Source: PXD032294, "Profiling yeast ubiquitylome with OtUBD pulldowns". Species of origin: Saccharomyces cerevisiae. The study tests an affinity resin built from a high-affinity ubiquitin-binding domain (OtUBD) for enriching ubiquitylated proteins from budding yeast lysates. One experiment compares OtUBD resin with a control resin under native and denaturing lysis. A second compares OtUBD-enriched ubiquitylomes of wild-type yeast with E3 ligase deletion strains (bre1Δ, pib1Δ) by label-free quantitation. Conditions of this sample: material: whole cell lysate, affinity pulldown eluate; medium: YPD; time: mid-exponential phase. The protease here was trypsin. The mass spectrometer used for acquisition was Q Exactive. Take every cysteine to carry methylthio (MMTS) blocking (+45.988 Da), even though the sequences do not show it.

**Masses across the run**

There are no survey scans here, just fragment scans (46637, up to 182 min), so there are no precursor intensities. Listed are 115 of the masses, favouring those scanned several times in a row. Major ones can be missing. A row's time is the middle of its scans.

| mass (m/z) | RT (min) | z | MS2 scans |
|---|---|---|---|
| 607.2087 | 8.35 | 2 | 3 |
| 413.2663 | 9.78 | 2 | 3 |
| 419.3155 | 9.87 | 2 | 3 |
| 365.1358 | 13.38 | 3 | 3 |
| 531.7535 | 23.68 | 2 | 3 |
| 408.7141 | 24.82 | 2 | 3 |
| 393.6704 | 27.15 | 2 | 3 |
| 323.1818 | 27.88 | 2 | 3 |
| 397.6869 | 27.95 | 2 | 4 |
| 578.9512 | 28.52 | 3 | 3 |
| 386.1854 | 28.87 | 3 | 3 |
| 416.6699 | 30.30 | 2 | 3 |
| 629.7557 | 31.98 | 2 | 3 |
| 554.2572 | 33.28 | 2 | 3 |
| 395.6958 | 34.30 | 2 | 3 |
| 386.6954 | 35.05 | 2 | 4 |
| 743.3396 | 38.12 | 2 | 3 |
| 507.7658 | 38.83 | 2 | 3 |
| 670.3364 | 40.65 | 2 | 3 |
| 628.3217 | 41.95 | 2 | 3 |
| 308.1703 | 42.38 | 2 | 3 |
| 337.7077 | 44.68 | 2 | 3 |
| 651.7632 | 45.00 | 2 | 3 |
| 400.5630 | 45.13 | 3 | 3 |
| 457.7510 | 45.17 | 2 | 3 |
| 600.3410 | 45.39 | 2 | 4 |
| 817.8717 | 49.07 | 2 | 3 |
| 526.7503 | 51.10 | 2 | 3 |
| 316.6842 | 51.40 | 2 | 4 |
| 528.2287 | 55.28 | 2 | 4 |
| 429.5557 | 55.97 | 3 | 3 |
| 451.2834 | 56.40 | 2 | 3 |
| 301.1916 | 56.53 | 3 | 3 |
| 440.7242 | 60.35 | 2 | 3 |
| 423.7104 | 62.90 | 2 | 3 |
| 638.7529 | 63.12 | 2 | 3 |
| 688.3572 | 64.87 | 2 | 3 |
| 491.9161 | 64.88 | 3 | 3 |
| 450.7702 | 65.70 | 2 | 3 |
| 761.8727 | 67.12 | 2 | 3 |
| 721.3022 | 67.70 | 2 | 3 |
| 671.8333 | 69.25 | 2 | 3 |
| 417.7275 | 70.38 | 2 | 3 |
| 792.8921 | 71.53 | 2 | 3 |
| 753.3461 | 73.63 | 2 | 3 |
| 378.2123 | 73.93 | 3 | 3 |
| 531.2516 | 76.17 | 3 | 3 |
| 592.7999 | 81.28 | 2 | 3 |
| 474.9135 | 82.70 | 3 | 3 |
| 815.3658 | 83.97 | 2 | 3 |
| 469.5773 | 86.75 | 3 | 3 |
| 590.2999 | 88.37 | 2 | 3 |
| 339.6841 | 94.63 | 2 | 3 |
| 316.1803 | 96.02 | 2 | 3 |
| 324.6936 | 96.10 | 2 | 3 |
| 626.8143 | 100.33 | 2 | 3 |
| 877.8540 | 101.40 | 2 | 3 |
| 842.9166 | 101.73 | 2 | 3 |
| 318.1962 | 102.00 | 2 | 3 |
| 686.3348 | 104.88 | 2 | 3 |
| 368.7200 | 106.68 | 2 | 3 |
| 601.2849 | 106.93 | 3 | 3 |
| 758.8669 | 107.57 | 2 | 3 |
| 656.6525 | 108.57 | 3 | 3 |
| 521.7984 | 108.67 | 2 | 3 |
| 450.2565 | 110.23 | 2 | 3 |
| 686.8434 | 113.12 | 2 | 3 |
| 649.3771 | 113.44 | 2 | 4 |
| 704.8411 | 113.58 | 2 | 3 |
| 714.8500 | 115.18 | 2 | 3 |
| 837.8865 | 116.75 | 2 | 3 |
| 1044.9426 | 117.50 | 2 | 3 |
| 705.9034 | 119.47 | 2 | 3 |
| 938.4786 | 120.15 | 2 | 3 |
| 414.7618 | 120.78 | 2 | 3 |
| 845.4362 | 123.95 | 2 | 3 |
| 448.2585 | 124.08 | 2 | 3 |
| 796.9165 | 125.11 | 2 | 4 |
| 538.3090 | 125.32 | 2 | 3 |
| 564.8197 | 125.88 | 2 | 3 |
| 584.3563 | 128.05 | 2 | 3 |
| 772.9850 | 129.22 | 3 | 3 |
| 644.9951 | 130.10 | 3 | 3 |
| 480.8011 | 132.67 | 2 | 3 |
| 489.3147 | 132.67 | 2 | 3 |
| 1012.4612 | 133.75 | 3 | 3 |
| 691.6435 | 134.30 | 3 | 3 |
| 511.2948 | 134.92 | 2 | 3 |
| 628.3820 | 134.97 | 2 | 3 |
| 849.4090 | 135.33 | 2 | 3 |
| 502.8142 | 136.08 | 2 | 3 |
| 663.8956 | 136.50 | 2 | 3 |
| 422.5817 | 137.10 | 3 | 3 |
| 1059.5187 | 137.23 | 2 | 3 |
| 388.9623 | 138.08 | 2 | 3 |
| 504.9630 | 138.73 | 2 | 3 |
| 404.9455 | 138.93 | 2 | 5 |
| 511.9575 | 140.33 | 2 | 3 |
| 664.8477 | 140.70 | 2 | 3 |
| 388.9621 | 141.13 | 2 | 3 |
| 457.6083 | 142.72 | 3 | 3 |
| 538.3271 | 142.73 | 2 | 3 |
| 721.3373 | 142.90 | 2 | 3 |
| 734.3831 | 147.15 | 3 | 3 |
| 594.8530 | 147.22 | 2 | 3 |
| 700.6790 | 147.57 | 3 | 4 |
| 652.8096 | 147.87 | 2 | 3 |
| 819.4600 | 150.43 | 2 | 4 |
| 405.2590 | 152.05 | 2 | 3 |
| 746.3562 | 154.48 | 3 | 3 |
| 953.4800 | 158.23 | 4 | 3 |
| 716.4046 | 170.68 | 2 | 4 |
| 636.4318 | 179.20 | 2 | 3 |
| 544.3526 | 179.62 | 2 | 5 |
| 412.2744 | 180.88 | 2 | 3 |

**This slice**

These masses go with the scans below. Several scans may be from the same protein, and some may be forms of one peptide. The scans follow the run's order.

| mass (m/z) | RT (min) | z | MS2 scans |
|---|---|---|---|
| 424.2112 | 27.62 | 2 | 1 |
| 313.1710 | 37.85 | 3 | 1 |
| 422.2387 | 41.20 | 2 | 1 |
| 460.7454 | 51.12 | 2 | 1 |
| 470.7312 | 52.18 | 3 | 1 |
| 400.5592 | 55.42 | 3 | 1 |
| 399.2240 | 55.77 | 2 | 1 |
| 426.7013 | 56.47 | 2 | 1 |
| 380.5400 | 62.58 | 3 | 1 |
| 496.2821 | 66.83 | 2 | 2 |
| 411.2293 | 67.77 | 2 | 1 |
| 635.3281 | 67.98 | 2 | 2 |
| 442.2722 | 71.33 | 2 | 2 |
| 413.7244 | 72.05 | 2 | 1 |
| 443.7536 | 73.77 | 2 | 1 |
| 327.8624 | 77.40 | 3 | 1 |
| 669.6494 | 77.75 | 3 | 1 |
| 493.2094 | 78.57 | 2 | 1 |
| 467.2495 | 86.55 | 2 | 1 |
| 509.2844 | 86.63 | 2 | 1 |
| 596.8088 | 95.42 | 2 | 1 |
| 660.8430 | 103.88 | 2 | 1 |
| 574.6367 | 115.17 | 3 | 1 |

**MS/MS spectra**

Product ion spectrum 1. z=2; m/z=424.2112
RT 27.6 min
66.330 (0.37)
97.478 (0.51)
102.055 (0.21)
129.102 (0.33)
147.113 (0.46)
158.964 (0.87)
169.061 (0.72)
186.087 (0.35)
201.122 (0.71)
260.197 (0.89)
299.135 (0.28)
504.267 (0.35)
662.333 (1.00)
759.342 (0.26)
Best candidate: ANSAEDLK - confident
Assigned peaks: {"147.11": "y(1) +K", "260.20": "y(2) +L", "504.27": "y(4) +ED", "662.33": "y(6) +SA", "186.09": "b(2) +AN", "129.10": "y(1)-H2O", "169.06": "b(2)-NH3", "102.06": "imm E"}

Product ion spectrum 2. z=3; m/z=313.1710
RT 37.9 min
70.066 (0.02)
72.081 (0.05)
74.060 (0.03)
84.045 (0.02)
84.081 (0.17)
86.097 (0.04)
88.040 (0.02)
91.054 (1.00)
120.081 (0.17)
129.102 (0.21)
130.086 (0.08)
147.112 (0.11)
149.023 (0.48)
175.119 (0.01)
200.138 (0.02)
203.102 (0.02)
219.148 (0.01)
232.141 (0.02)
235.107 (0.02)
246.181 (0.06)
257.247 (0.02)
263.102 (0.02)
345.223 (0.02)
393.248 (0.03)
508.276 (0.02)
Best candidate: AKTEDFVK - confident
Assigned peaks: {"147.11": "y(1) +K", "74.06": "y(1)(2+)", "246.18": "y(2) +V", "393.25": "y(3) +F", "508.28": "y(4) +D", "200.14": "b(2) +AK", "129.10": "y(1)-H2O", "130.09": "y(1)-NH3", "72.08": "imm V", "84.05": "imm E-H2O", "84.08": "imm K-NH3", "88.04": "imm D", "120.08": "imm F"}

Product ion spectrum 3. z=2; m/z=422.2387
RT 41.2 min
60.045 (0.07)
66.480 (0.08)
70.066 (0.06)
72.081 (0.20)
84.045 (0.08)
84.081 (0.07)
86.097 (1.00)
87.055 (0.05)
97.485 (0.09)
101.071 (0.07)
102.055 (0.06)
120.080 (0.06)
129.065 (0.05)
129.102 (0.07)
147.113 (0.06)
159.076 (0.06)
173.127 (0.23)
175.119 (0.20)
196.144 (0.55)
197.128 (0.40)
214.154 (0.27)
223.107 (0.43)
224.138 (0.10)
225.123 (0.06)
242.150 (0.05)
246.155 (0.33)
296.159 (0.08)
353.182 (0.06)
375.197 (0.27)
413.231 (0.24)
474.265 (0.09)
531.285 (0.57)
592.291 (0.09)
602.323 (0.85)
Best candidate: QLAGVEAR - confident
Assigned peaks: {"175.12": "y(1) +R", "246.16": "y(2) +A", "375.20": "y(3) +E", "474.27": "y(4) +V", "531.29": "y(5) +G", "602.32": "y(6) +A", "242.15": "b(2) +QL", "224.14": "b(2)-H2O", "225.12": "b(2)-NH3", "296.16": "b(3)-NH3", "353.18": "b(4)-NH3", "101.07": "a(1)", "214.15": "a(2)", "413.23": "precursor-H2O(2+)", "129.07": "int AG", "72.08": "imm V", "84.05": "imm E-H2O", "86.10": "imm L/I", "102.06": "imm E"}

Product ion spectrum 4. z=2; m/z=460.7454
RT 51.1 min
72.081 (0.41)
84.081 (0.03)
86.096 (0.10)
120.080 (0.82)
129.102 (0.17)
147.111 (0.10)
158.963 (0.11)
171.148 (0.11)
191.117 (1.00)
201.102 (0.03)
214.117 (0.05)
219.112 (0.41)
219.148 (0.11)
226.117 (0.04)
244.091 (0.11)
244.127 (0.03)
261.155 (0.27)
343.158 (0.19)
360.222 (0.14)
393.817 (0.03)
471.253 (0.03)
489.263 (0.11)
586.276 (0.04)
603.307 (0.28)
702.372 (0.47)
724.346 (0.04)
Best candidate: AFVNEVNK - confident
Assigned peaks: {"147.11": "y(1) +K", "261.16": "y(2) +N", "360.22": "y(3) +V", "489.26": "y(4) +E", "603.31": "y(5) +N", "702.37": "y(6) +V", "219.11": "b(2) +AF", "129.10": "y(1)-H2O", "244.13": "y(2)-NH3", "471.25": "y(4)-H2O", "586.28": "y(5)-NH3", "201.10": "b(2)-H2O", "191.12": "a(2)", "214.12": "int VN", "244.09": "int NE", "343.16": "int VNE", "72.08": "imm V", "84.08": "imm K-NH3", "120.08": "imm F"}

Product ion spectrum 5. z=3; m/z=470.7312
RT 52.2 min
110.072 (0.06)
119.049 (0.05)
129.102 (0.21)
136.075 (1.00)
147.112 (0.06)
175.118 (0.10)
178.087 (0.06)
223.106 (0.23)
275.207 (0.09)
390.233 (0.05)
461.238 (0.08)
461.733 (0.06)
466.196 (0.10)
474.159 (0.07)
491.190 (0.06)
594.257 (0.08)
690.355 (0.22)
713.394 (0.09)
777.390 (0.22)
Best candidate: unknown

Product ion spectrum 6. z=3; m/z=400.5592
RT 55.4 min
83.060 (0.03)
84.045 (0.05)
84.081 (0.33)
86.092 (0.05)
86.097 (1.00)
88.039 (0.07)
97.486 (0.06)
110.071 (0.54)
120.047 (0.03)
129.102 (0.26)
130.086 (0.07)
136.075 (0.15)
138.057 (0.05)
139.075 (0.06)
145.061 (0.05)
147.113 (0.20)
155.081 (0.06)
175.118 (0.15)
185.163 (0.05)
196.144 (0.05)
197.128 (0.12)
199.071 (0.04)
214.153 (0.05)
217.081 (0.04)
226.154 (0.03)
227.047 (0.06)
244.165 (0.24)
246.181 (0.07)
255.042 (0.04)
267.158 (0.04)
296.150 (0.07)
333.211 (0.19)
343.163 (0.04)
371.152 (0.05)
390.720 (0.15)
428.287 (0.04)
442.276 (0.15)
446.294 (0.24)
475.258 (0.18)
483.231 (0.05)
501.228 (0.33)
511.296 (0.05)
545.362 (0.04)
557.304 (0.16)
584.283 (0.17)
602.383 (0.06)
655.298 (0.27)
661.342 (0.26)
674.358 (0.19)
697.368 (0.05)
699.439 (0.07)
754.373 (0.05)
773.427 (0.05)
Best candidate: KGEADPGVISVK - confident
Assigned peaks: {"147.11": "y(1) +K", "246.18": "y(2) +V", "333.21": "y(3) +S", "446.29": "y(4) +I", "545.36": "y(5) +V", "602.38": "y(6) +G", "699.44": "y(7) +P", "501.23": "b(5)", "655.30": "b(7) +PG", "754.37": "b(8) +V", "129.10": "y(1)-H2O", "130.09": "y(1)-NH3", "428.29": "y(4)-H2O", "84.05": "imm E-H2O", "84.08": "imm K-NH3", "86.10": "imm L/I", "88.04": "imm D"}

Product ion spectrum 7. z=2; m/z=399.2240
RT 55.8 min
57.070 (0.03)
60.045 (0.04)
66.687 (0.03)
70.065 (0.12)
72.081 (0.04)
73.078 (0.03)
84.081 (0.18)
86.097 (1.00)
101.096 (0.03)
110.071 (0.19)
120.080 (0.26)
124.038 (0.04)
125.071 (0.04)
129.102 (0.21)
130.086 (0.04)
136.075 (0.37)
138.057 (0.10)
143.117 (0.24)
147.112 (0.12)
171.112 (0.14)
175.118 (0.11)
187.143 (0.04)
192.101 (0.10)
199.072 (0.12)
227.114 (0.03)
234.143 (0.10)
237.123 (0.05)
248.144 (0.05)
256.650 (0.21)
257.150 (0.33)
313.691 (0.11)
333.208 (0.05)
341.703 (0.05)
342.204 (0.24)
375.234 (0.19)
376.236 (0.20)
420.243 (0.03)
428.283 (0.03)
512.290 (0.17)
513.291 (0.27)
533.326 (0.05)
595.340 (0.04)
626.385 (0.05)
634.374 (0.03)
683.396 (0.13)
Best candidate: YTISVSK - fairly confident
Assigned peaks: {"147.11": "y(1) +K", "234.14": "y(2) +S", "333.21": "y(3) +V", "420.24": "y(4) +S", "533.33": "y(5) +I", "634.37": "y(6) +T", "129.10": "y(1)-H2O", "130.09": "y(1)-NH3", "237.12": "a(2)", "60.05": "imm S", "72.08": "imm V", "84.08": "imm K-NH3", "86.10": "imm L/I", "136.08": "imm Y"}

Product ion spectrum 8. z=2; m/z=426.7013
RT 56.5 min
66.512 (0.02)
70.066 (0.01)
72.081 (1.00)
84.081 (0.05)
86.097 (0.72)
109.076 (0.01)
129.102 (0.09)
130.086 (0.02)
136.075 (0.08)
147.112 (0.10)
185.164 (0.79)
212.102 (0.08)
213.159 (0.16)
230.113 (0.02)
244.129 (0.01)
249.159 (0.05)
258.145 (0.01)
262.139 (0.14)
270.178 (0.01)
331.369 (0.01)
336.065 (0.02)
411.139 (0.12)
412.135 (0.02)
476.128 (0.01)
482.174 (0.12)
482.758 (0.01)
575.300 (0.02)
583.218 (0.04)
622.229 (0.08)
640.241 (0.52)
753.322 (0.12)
Best candidate: VLGTACDK - confident
Assigned peaks: {"147.11": "y(1) +K", "262.14": "y(2) +D", "411.14": "y(3) +C", "482.17": "y(4) +A", "583.22": "y(5) +T", "640.24": "y(6) +G", "753.32": "y(7) +L", "213.16": "b(2) +VL", "270.18": "b(3) +G", "129.10": "y(1)-H2O", "130.09": "y(1)-NH3", "244.13": "y(2)-H2O", "622.23": "y(6)-H2O", "185.16": "a(2)", "212.10": "int GTA-H2O", "230.11": "int GTA", "336.07": "int ACD", "72.08": "imm V", "84.08": "imm K-NH3", "86.10": "imm L/I"}

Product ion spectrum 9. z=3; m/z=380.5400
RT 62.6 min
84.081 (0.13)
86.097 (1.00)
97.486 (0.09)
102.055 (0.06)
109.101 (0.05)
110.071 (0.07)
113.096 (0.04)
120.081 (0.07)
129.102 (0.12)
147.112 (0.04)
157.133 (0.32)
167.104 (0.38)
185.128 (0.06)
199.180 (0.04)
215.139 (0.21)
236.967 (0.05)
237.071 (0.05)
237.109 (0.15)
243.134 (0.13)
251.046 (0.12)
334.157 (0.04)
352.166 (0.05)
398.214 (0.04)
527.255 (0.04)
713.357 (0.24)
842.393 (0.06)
Best candidate: ALLESVENHK - confident
Assigned peaks: {"147.11": "y(1) +K", "398.21": "y(3) +NH", "527.26": "y(4) +E", "713.36": "y(6) +SV", "842.39": "y(7) +E", "185.13": "b(2) +AL", "129.10": "y(1)-H2O", "157.13": "a(2)", "215.14": "int LE-CO", "243.13": "int LE", "84.08": "imm K-NH3", "86.10": "imm L/I", "102.06": "imm E", "110.07": "imm H"}

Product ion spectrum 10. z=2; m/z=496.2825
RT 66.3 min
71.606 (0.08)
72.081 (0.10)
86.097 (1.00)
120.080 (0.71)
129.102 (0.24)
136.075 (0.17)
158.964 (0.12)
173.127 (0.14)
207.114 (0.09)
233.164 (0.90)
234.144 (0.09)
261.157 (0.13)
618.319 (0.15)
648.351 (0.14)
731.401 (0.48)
Best candidate: FLVENKNK - doubtful
Assigned peaks: {"261.16": "b(2) +FL", "731.40": "b(6)", "129.10": "y(1)-H2O", "233.16": "a(2)", "72.08": "imm V", "86.10": "imm L/I", "120.08": "imm F"}

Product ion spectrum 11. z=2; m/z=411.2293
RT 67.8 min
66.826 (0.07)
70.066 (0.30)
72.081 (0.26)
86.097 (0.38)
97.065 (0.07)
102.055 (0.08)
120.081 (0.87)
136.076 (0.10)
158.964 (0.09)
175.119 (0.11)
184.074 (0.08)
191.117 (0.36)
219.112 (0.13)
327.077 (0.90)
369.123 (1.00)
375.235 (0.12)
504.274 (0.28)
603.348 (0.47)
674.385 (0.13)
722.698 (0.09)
Best candidate: FAVEVTR - confident
Assigned peaks: {"175.12": "y(1) +R", "375.24": "y(3) +VT", "504.27": "y(4) +E", "603.35": "y(5) +V", "674.39": "y(6) +A", "219.11": "b(2) +FA", "191.12": "a(2)", "72.08": "imm V", "102.06": "imm E", "120.08": "imm F"}

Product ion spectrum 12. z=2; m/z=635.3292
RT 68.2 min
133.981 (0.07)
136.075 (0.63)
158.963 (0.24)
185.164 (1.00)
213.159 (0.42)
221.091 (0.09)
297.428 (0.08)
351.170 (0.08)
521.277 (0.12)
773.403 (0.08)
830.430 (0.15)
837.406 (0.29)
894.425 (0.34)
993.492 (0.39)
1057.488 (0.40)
Best candidate: LVYGGGTTGLM[+15.9949]GK - fairly confident
Assigned peaks: {"351.17": "y(3) +M[+15.9949]GK", "521.28": "y(5) +GL", "837.41": "y(9)", "894.43": "y(10) +G", "1057.49": "y(11) +Y", "213.16": "b(2) +LV", "830.43": "y(10)-CH4SO", "993.49": "y(11)-CH4SO", "185.16": "a(2)", "221.09": "int YG", "136.08": "imm Y"}

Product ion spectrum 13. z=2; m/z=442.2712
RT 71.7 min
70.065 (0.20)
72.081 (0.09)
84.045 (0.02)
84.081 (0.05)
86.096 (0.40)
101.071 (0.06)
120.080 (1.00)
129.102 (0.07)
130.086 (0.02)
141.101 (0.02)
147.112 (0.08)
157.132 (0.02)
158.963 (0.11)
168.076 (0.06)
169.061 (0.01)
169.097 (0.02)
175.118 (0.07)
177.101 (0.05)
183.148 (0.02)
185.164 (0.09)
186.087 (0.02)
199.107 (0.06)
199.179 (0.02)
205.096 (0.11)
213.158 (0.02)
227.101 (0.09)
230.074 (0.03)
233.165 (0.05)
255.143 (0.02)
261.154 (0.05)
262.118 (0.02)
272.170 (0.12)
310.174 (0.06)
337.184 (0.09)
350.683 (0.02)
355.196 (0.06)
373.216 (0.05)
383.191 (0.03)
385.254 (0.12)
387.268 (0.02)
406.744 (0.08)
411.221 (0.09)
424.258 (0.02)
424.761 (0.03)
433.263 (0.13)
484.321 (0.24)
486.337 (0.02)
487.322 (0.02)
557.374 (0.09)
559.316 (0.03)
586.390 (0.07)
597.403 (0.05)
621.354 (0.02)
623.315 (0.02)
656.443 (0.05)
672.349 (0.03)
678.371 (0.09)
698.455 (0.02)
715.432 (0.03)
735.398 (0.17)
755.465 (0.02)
Best candidate: QGTIVIPR - confident
Assigned peaks: {"175.12": "y(1) +R", "272.17": "y(2) +P", "385.25": "y(3) +I", "484.32": "y(4) +V", "597.40": "y(5) +I", "698.46": "y(6) +T", "186.09": "b(2) +QG", "255.14": "y(2)-NH3", "168.08": "b(2)-H2O", "169.06": "b(2)-NH3", "383.19": "b(4)-NH3", "101.07": "a(1)", "433.26": "precursor-H2O(2+)", "70.07": "imm P", "72.08": "imm V", "84.05": "imm Q-NH3", "86.10": "imm L/I"}

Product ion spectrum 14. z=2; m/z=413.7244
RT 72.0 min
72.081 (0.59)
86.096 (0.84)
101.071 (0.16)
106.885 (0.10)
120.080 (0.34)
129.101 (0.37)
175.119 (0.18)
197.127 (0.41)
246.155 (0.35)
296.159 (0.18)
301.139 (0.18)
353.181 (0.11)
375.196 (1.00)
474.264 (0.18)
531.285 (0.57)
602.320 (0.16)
Relative to scan 3, this peptide measures about 17.03 Da lighter. Shared peaks include scan 3's y(1), y(2), y(3), y(4), y(5) and y(6).
Best candidate: [-17.0265]-QLAGVEAR - confident
Assigned peaks: {"175.12": "y(1) +R", "246.16": "y(2) +A", "375.20": "y(3) +E", "474.26": "y(4) +V", "531.29": "y(5) +G", "602.32": "y(6) +A", "296.16": "b(3) +[-17.0265]-QLA", "353.18": "b(4) +G", "197.13": "a(2)", "72.08": "imm V", "86.10": "imm L/I", "101.07": "imm Q"}

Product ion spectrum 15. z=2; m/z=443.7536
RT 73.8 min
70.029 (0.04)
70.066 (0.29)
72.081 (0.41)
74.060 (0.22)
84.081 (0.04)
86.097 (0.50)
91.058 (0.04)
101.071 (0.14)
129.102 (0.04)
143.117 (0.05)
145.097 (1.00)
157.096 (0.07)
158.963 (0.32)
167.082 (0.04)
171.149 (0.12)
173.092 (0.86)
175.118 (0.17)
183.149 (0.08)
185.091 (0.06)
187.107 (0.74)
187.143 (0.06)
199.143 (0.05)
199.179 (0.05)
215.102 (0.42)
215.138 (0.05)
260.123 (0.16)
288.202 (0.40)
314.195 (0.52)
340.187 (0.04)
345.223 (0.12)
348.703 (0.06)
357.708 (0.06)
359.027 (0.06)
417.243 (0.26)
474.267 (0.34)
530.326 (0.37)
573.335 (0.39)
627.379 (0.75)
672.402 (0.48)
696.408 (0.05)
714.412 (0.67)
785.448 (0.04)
Best candidate: TASPLELR - confident
Assigned peaks: {"175.12": "y(1) +R", "288.20": "y(2) +L", "417.24": "y(3) +E", "530.33": "y(4) +L", "627.38": "y(5) +P", "314.20": "y(5)(2+)", "714.41": "y(6) +S", "357.71": "y(6)(2+)", "785.45": "y(7) +A", "173.09": "b(2) +TA", "260.12": "b(3) +S", "348.70": "y(6)-H2O(2+)", "74.06": "a(1)", "145.10": "a(2)", "157.10": "int SP-CO", "167.08": "int SP-H2O", "185.09": "int SP", "340.19": "int PLE", "70.07": "imm P", "86.10": "imm L/I"}

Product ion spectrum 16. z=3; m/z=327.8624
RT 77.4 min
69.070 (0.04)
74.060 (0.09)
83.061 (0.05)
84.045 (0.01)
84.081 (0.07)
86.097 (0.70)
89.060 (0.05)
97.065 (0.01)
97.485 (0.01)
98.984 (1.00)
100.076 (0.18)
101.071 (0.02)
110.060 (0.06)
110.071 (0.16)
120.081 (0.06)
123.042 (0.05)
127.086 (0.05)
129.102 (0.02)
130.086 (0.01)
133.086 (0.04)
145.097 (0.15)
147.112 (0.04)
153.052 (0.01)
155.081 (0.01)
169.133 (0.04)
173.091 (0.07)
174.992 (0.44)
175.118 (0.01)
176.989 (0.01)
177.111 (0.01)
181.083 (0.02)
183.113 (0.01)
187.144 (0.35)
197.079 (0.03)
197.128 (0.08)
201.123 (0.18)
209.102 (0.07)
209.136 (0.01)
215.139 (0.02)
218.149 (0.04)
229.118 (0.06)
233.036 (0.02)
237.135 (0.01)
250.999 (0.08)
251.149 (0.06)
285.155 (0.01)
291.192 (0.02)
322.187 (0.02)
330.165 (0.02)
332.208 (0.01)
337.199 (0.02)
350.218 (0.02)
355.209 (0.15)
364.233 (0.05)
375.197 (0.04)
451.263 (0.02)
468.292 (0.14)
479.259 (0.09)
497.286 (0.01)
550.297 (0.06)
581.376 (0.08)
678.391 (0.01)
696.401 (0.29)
Best candidate: ATIDILHAK - confident
Assigned peaks: {"147.11": "y(1) +K", "74.06": "y(1)(2+)", "218.15": "y(2) +A", "355.21": "y(3) +H", "468.29": "y(4) +L", "581.38": "y(5) +I", "291.19": "y(5)(2+)", "696.40": "y(6) +D", "173.09": "b(2) +AT", "129.10": "y(1)-H2O", "130.09": "y(1)-NH3", "201.12": "y(2)-NH3", "337.20": "y(3)-H2O", "451.26": "y(4)-NH3", "678.39": "y(6)-H2O", "155.08": "b(2)-H2O", "145.10": "a(2)", "322.19": "precursor-NH3(3+)", "330.17": "int TID", "364.23": "int ILH", "479.26": "int DILH", "84.08": "imm K-NH3", "86.10": "imm L/I", "110.07": "imm H"}

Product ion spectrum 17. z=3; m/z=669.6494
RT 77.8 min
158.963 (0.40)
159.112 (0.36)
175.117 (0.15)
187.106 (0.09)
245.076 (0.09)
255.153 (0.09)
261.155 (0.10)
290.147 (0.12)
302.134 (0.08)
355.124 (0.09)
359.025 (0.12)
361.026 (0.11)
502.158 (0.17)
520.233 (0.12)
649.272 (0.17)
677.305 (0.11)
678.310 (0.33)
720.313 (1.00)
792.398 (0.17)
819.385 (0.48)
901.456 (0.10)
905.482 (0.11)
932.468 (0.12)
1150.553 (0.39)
Best candidate: ENEM[+15.9949]LAQDKLVAETEDR - fairly confident
Assigned peaks: {"175.12": "y(1) +R", "290.15": "y(2) +D", "520.23": "y(4) +TE", "649.27": "y(5) +E", "720.31": "y(6) +A", "819.39": "y(7) +V", "932.47": "y(8) +L", "355.12": "b(3)-H2O", "502.16": "b(4)-H2O", "245.08": "int ED", "302.13": "int AET"}

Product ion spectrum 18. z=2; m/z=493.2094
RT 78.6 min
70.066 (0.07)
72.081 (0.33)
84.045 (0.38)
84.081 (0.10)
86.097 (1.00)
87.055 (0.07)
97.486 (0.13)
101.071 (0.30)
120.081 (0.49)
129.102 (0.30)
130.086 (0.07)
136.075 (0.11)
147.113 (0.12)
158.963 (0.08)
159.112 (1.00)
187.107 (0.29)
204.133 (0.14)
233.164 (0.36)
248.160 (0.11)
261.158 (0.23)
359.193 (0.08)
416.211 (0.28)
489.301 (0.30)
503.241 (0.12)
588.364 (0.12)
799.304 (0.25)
Best candidate: SVCFSPDGK - confident
Assigned peaks: {"147.11": "y(1) +K", "204.13": "y(2) +G", "416.21": "y(4) +PD", "503.24": "y(5) +S", "799.30": "y(7) +CF", "187.11": "b(2) +SV", "129.10": "y(1)-H2O", "130.09": "y(1)-NH3", "159.11": "a(2)", "70.07": "imm P", "72.08": "imm V", "84.08": "imm K-NH3", "120.08": "imm F"}

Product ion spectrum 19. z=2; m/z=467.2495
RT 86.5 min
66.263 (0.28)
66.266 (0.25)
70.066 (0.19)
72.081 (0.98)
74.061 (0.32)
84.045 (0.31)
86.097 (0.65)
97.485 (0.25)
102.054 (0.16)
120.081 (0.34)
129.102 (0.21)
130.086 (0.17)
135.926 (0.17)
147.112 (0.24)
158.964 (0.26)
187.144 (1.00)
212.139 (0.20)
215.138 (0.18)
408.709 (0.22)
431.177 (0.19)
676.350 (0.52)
Best candidate: unknown

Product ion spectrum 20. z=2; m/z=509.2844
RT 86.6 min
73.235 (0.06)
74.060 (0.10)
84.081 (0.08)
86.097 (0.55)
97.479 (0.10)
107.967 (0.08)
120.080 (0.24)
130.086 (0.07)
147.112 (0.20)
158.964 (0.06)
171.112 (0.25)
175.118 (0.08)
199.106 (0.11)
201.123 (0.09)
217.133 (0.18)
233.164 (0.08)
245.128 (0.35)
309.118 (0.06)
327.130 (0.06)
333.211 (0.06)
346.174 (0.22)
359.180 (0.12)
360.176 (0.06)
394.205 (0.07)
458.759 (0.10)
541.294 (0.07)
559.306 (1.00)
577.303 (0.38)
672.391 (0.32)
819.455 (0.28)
Best candidate: TPFIPESVK - confident
Assigned peaks: {"147.11": "y(1) +K", "333.21": "y(3) +SV", "559.31": "y(5) +PE", "672.39": "y(6) +I", "819.46": "y(7) +F", "458.76": "y(8)(2+) +P", "199.11": "b(2) +TP", "346.17": "b(3) +F", "130.09": "y(1)-NH3", "541.29": "y(5)-H2O", "74.06": "a(1)", "171.11": "a(2)", "217.13": "int PF-CO", "245.13": "int PF", "84.08": "imm K-NH3", "86.10": "imm L/I", "120.08": "imm F"}

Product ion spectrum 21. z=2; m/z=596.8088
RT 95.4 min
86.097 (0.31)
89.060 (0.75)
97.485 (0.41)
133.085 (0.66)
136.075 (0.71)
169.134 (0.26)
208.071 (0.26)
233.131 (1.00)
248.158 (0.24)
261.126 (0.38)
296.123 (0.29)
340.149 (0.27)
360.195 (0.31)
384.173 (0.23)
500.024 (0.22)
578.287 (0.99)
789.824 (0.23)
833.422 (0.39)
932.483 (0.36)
Best candidate: M[+15.9949]LVLLEDDTK - fairly confident
Assigned peaks: {"248.16": "y(2) +TK", "833.42": "y(7)", "932.48": "y(8) +V", "261.13": "b(2) +M[+15.9949]L", "360.20": "b(3) +V", "233.13": "a(2)", "86.10": "imm L/I"}

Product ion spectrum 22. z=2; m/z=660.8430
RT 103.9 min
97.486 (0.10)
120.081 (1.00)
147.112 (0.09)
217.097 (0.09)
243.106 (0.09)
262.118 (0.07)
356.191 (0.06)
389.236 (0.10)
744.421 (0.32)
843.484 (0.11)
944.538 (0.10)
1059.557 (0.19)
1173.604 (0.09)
Best candidate: FNDTVNQLLEK - confident
Assigned peaks: {"147.11": "y(1) +K", "389.24": "y(3) +LE", "744.42": "y(6) +NQL", "843.48": "y(7) +V", "944.54": "y(8) +T", "1059.56": "y(9) +D", "1173.60": "y(10) +N", "262.12": "b(2) +FN", "243.11": "int NQ", "356.19": "int NQL", "120.08": "imm F"}

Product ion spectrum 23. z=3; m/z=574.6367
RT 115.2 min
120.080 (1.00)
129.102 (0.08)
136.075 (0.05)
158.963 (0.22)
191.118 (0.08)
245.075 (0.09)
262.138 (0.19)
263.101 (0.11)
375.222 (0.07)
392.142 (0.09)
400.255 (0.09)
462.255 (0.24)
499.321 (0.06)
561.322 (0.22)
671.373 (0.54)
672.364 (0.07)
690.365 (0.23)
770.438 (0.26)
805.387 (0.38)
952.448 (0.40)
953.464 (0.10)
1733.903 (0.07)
Best candidate: KTAVVDGVFDEVSLDK - confident
Assigned peaks: {"262.14": "y(2) +DK", "375.22": "y(3) +L", "462.26": "y(4) +S", "561.32": "y(5) +V", "690.37": "y(6) +E", "805.39": "y(7) +D", "952.45": "y(8) +F", "400.26": "b(4)", "499.32": "b(5) +V", "671.37": "b(7) +DG", "770.44": "b(8) +V", "129.10": "y(1)-H2O", "245.08": "int DE", "263.10": "int FD", "392.14": "int FDE", "120.08": "imm F"}

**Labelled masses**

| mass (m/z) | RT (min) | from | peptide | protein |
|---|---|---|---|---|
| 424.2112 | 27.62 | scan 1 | ANSAEDLK | YAR1 |
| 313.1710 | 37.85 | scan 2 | AKTEDFVK | MLC1 |
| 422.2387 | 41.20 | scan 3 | QLAGVEAR | KAP123 |
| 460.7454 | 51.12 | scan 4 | AFVNEVNK | YAR1 |
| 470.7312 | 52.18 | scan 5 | unassigned | - |
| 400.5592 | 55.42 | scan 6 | KGEADPGVISVK | TAL1 |
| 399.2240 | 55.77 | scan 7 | YTISVSK | TCB1 |
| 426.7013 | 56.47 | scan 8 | VLGTACDK | SSE1 |
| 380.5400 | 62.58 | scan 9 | ALLESVENHK | YJL055W |
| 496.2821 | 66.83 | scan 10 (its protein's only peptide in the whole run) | FLVENKNK (only a guess) | MPS2, if the peptide is right (rests on one peptide) |
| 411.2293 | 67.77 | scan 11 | FAVEVTR | TAN1 |
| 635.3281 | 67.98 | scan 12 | LVYGGGTTGLM[+15.9949]GK | YJL055W |
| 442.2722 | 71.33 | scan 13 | QGTIVIPR | ARA1 |
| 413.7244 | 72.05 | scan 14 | [-17.0265]-QLAGVEAR | KAP123 |
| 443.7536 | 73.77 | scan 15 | TASPLELR | YCP4 |
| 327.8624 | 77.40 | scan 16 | ATIDILHAK | ERP1 |
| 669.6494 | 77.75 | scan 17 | ENEM[+15.9949]LAQDKLVAETEDR | SSE1 |
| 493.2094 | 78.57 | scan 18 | SVCFSPDGK | TUP1 |
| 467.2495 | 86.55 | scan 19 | unassigned | - |
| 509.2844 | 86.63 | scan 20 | TPFIPESVK | NOG1 |
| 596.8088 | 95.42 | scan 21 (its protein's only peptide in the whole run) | M[+15.9949]LVLLEDDTK | YML108W (rests on one peptide) |
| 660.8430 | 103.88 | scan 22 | FNDTVNQLLEK | GGA2 |
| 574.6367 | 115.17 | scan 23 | KTAVVDGVFDEVSLDK | TSA1 |

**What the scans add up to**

- Scans 1 and 4: 2 peptides of Ankyrin repeat-containing protein YAR1 (YAR1, P46683). These scans cover residues 76-91 of its 200 residues.
- Scans 8 and 17: 2 peptides of Heat shock protein homolog SSE1 (SSE1, P32589). These scans cover residues 223-230 and 554-570 of its 693 residues.
- Scans 9 and 12: 2 peptides of LOG family protein YJL055W (YJL055W, P47044). These scans cover residues 53-65 and 103-112 of its 245 residues.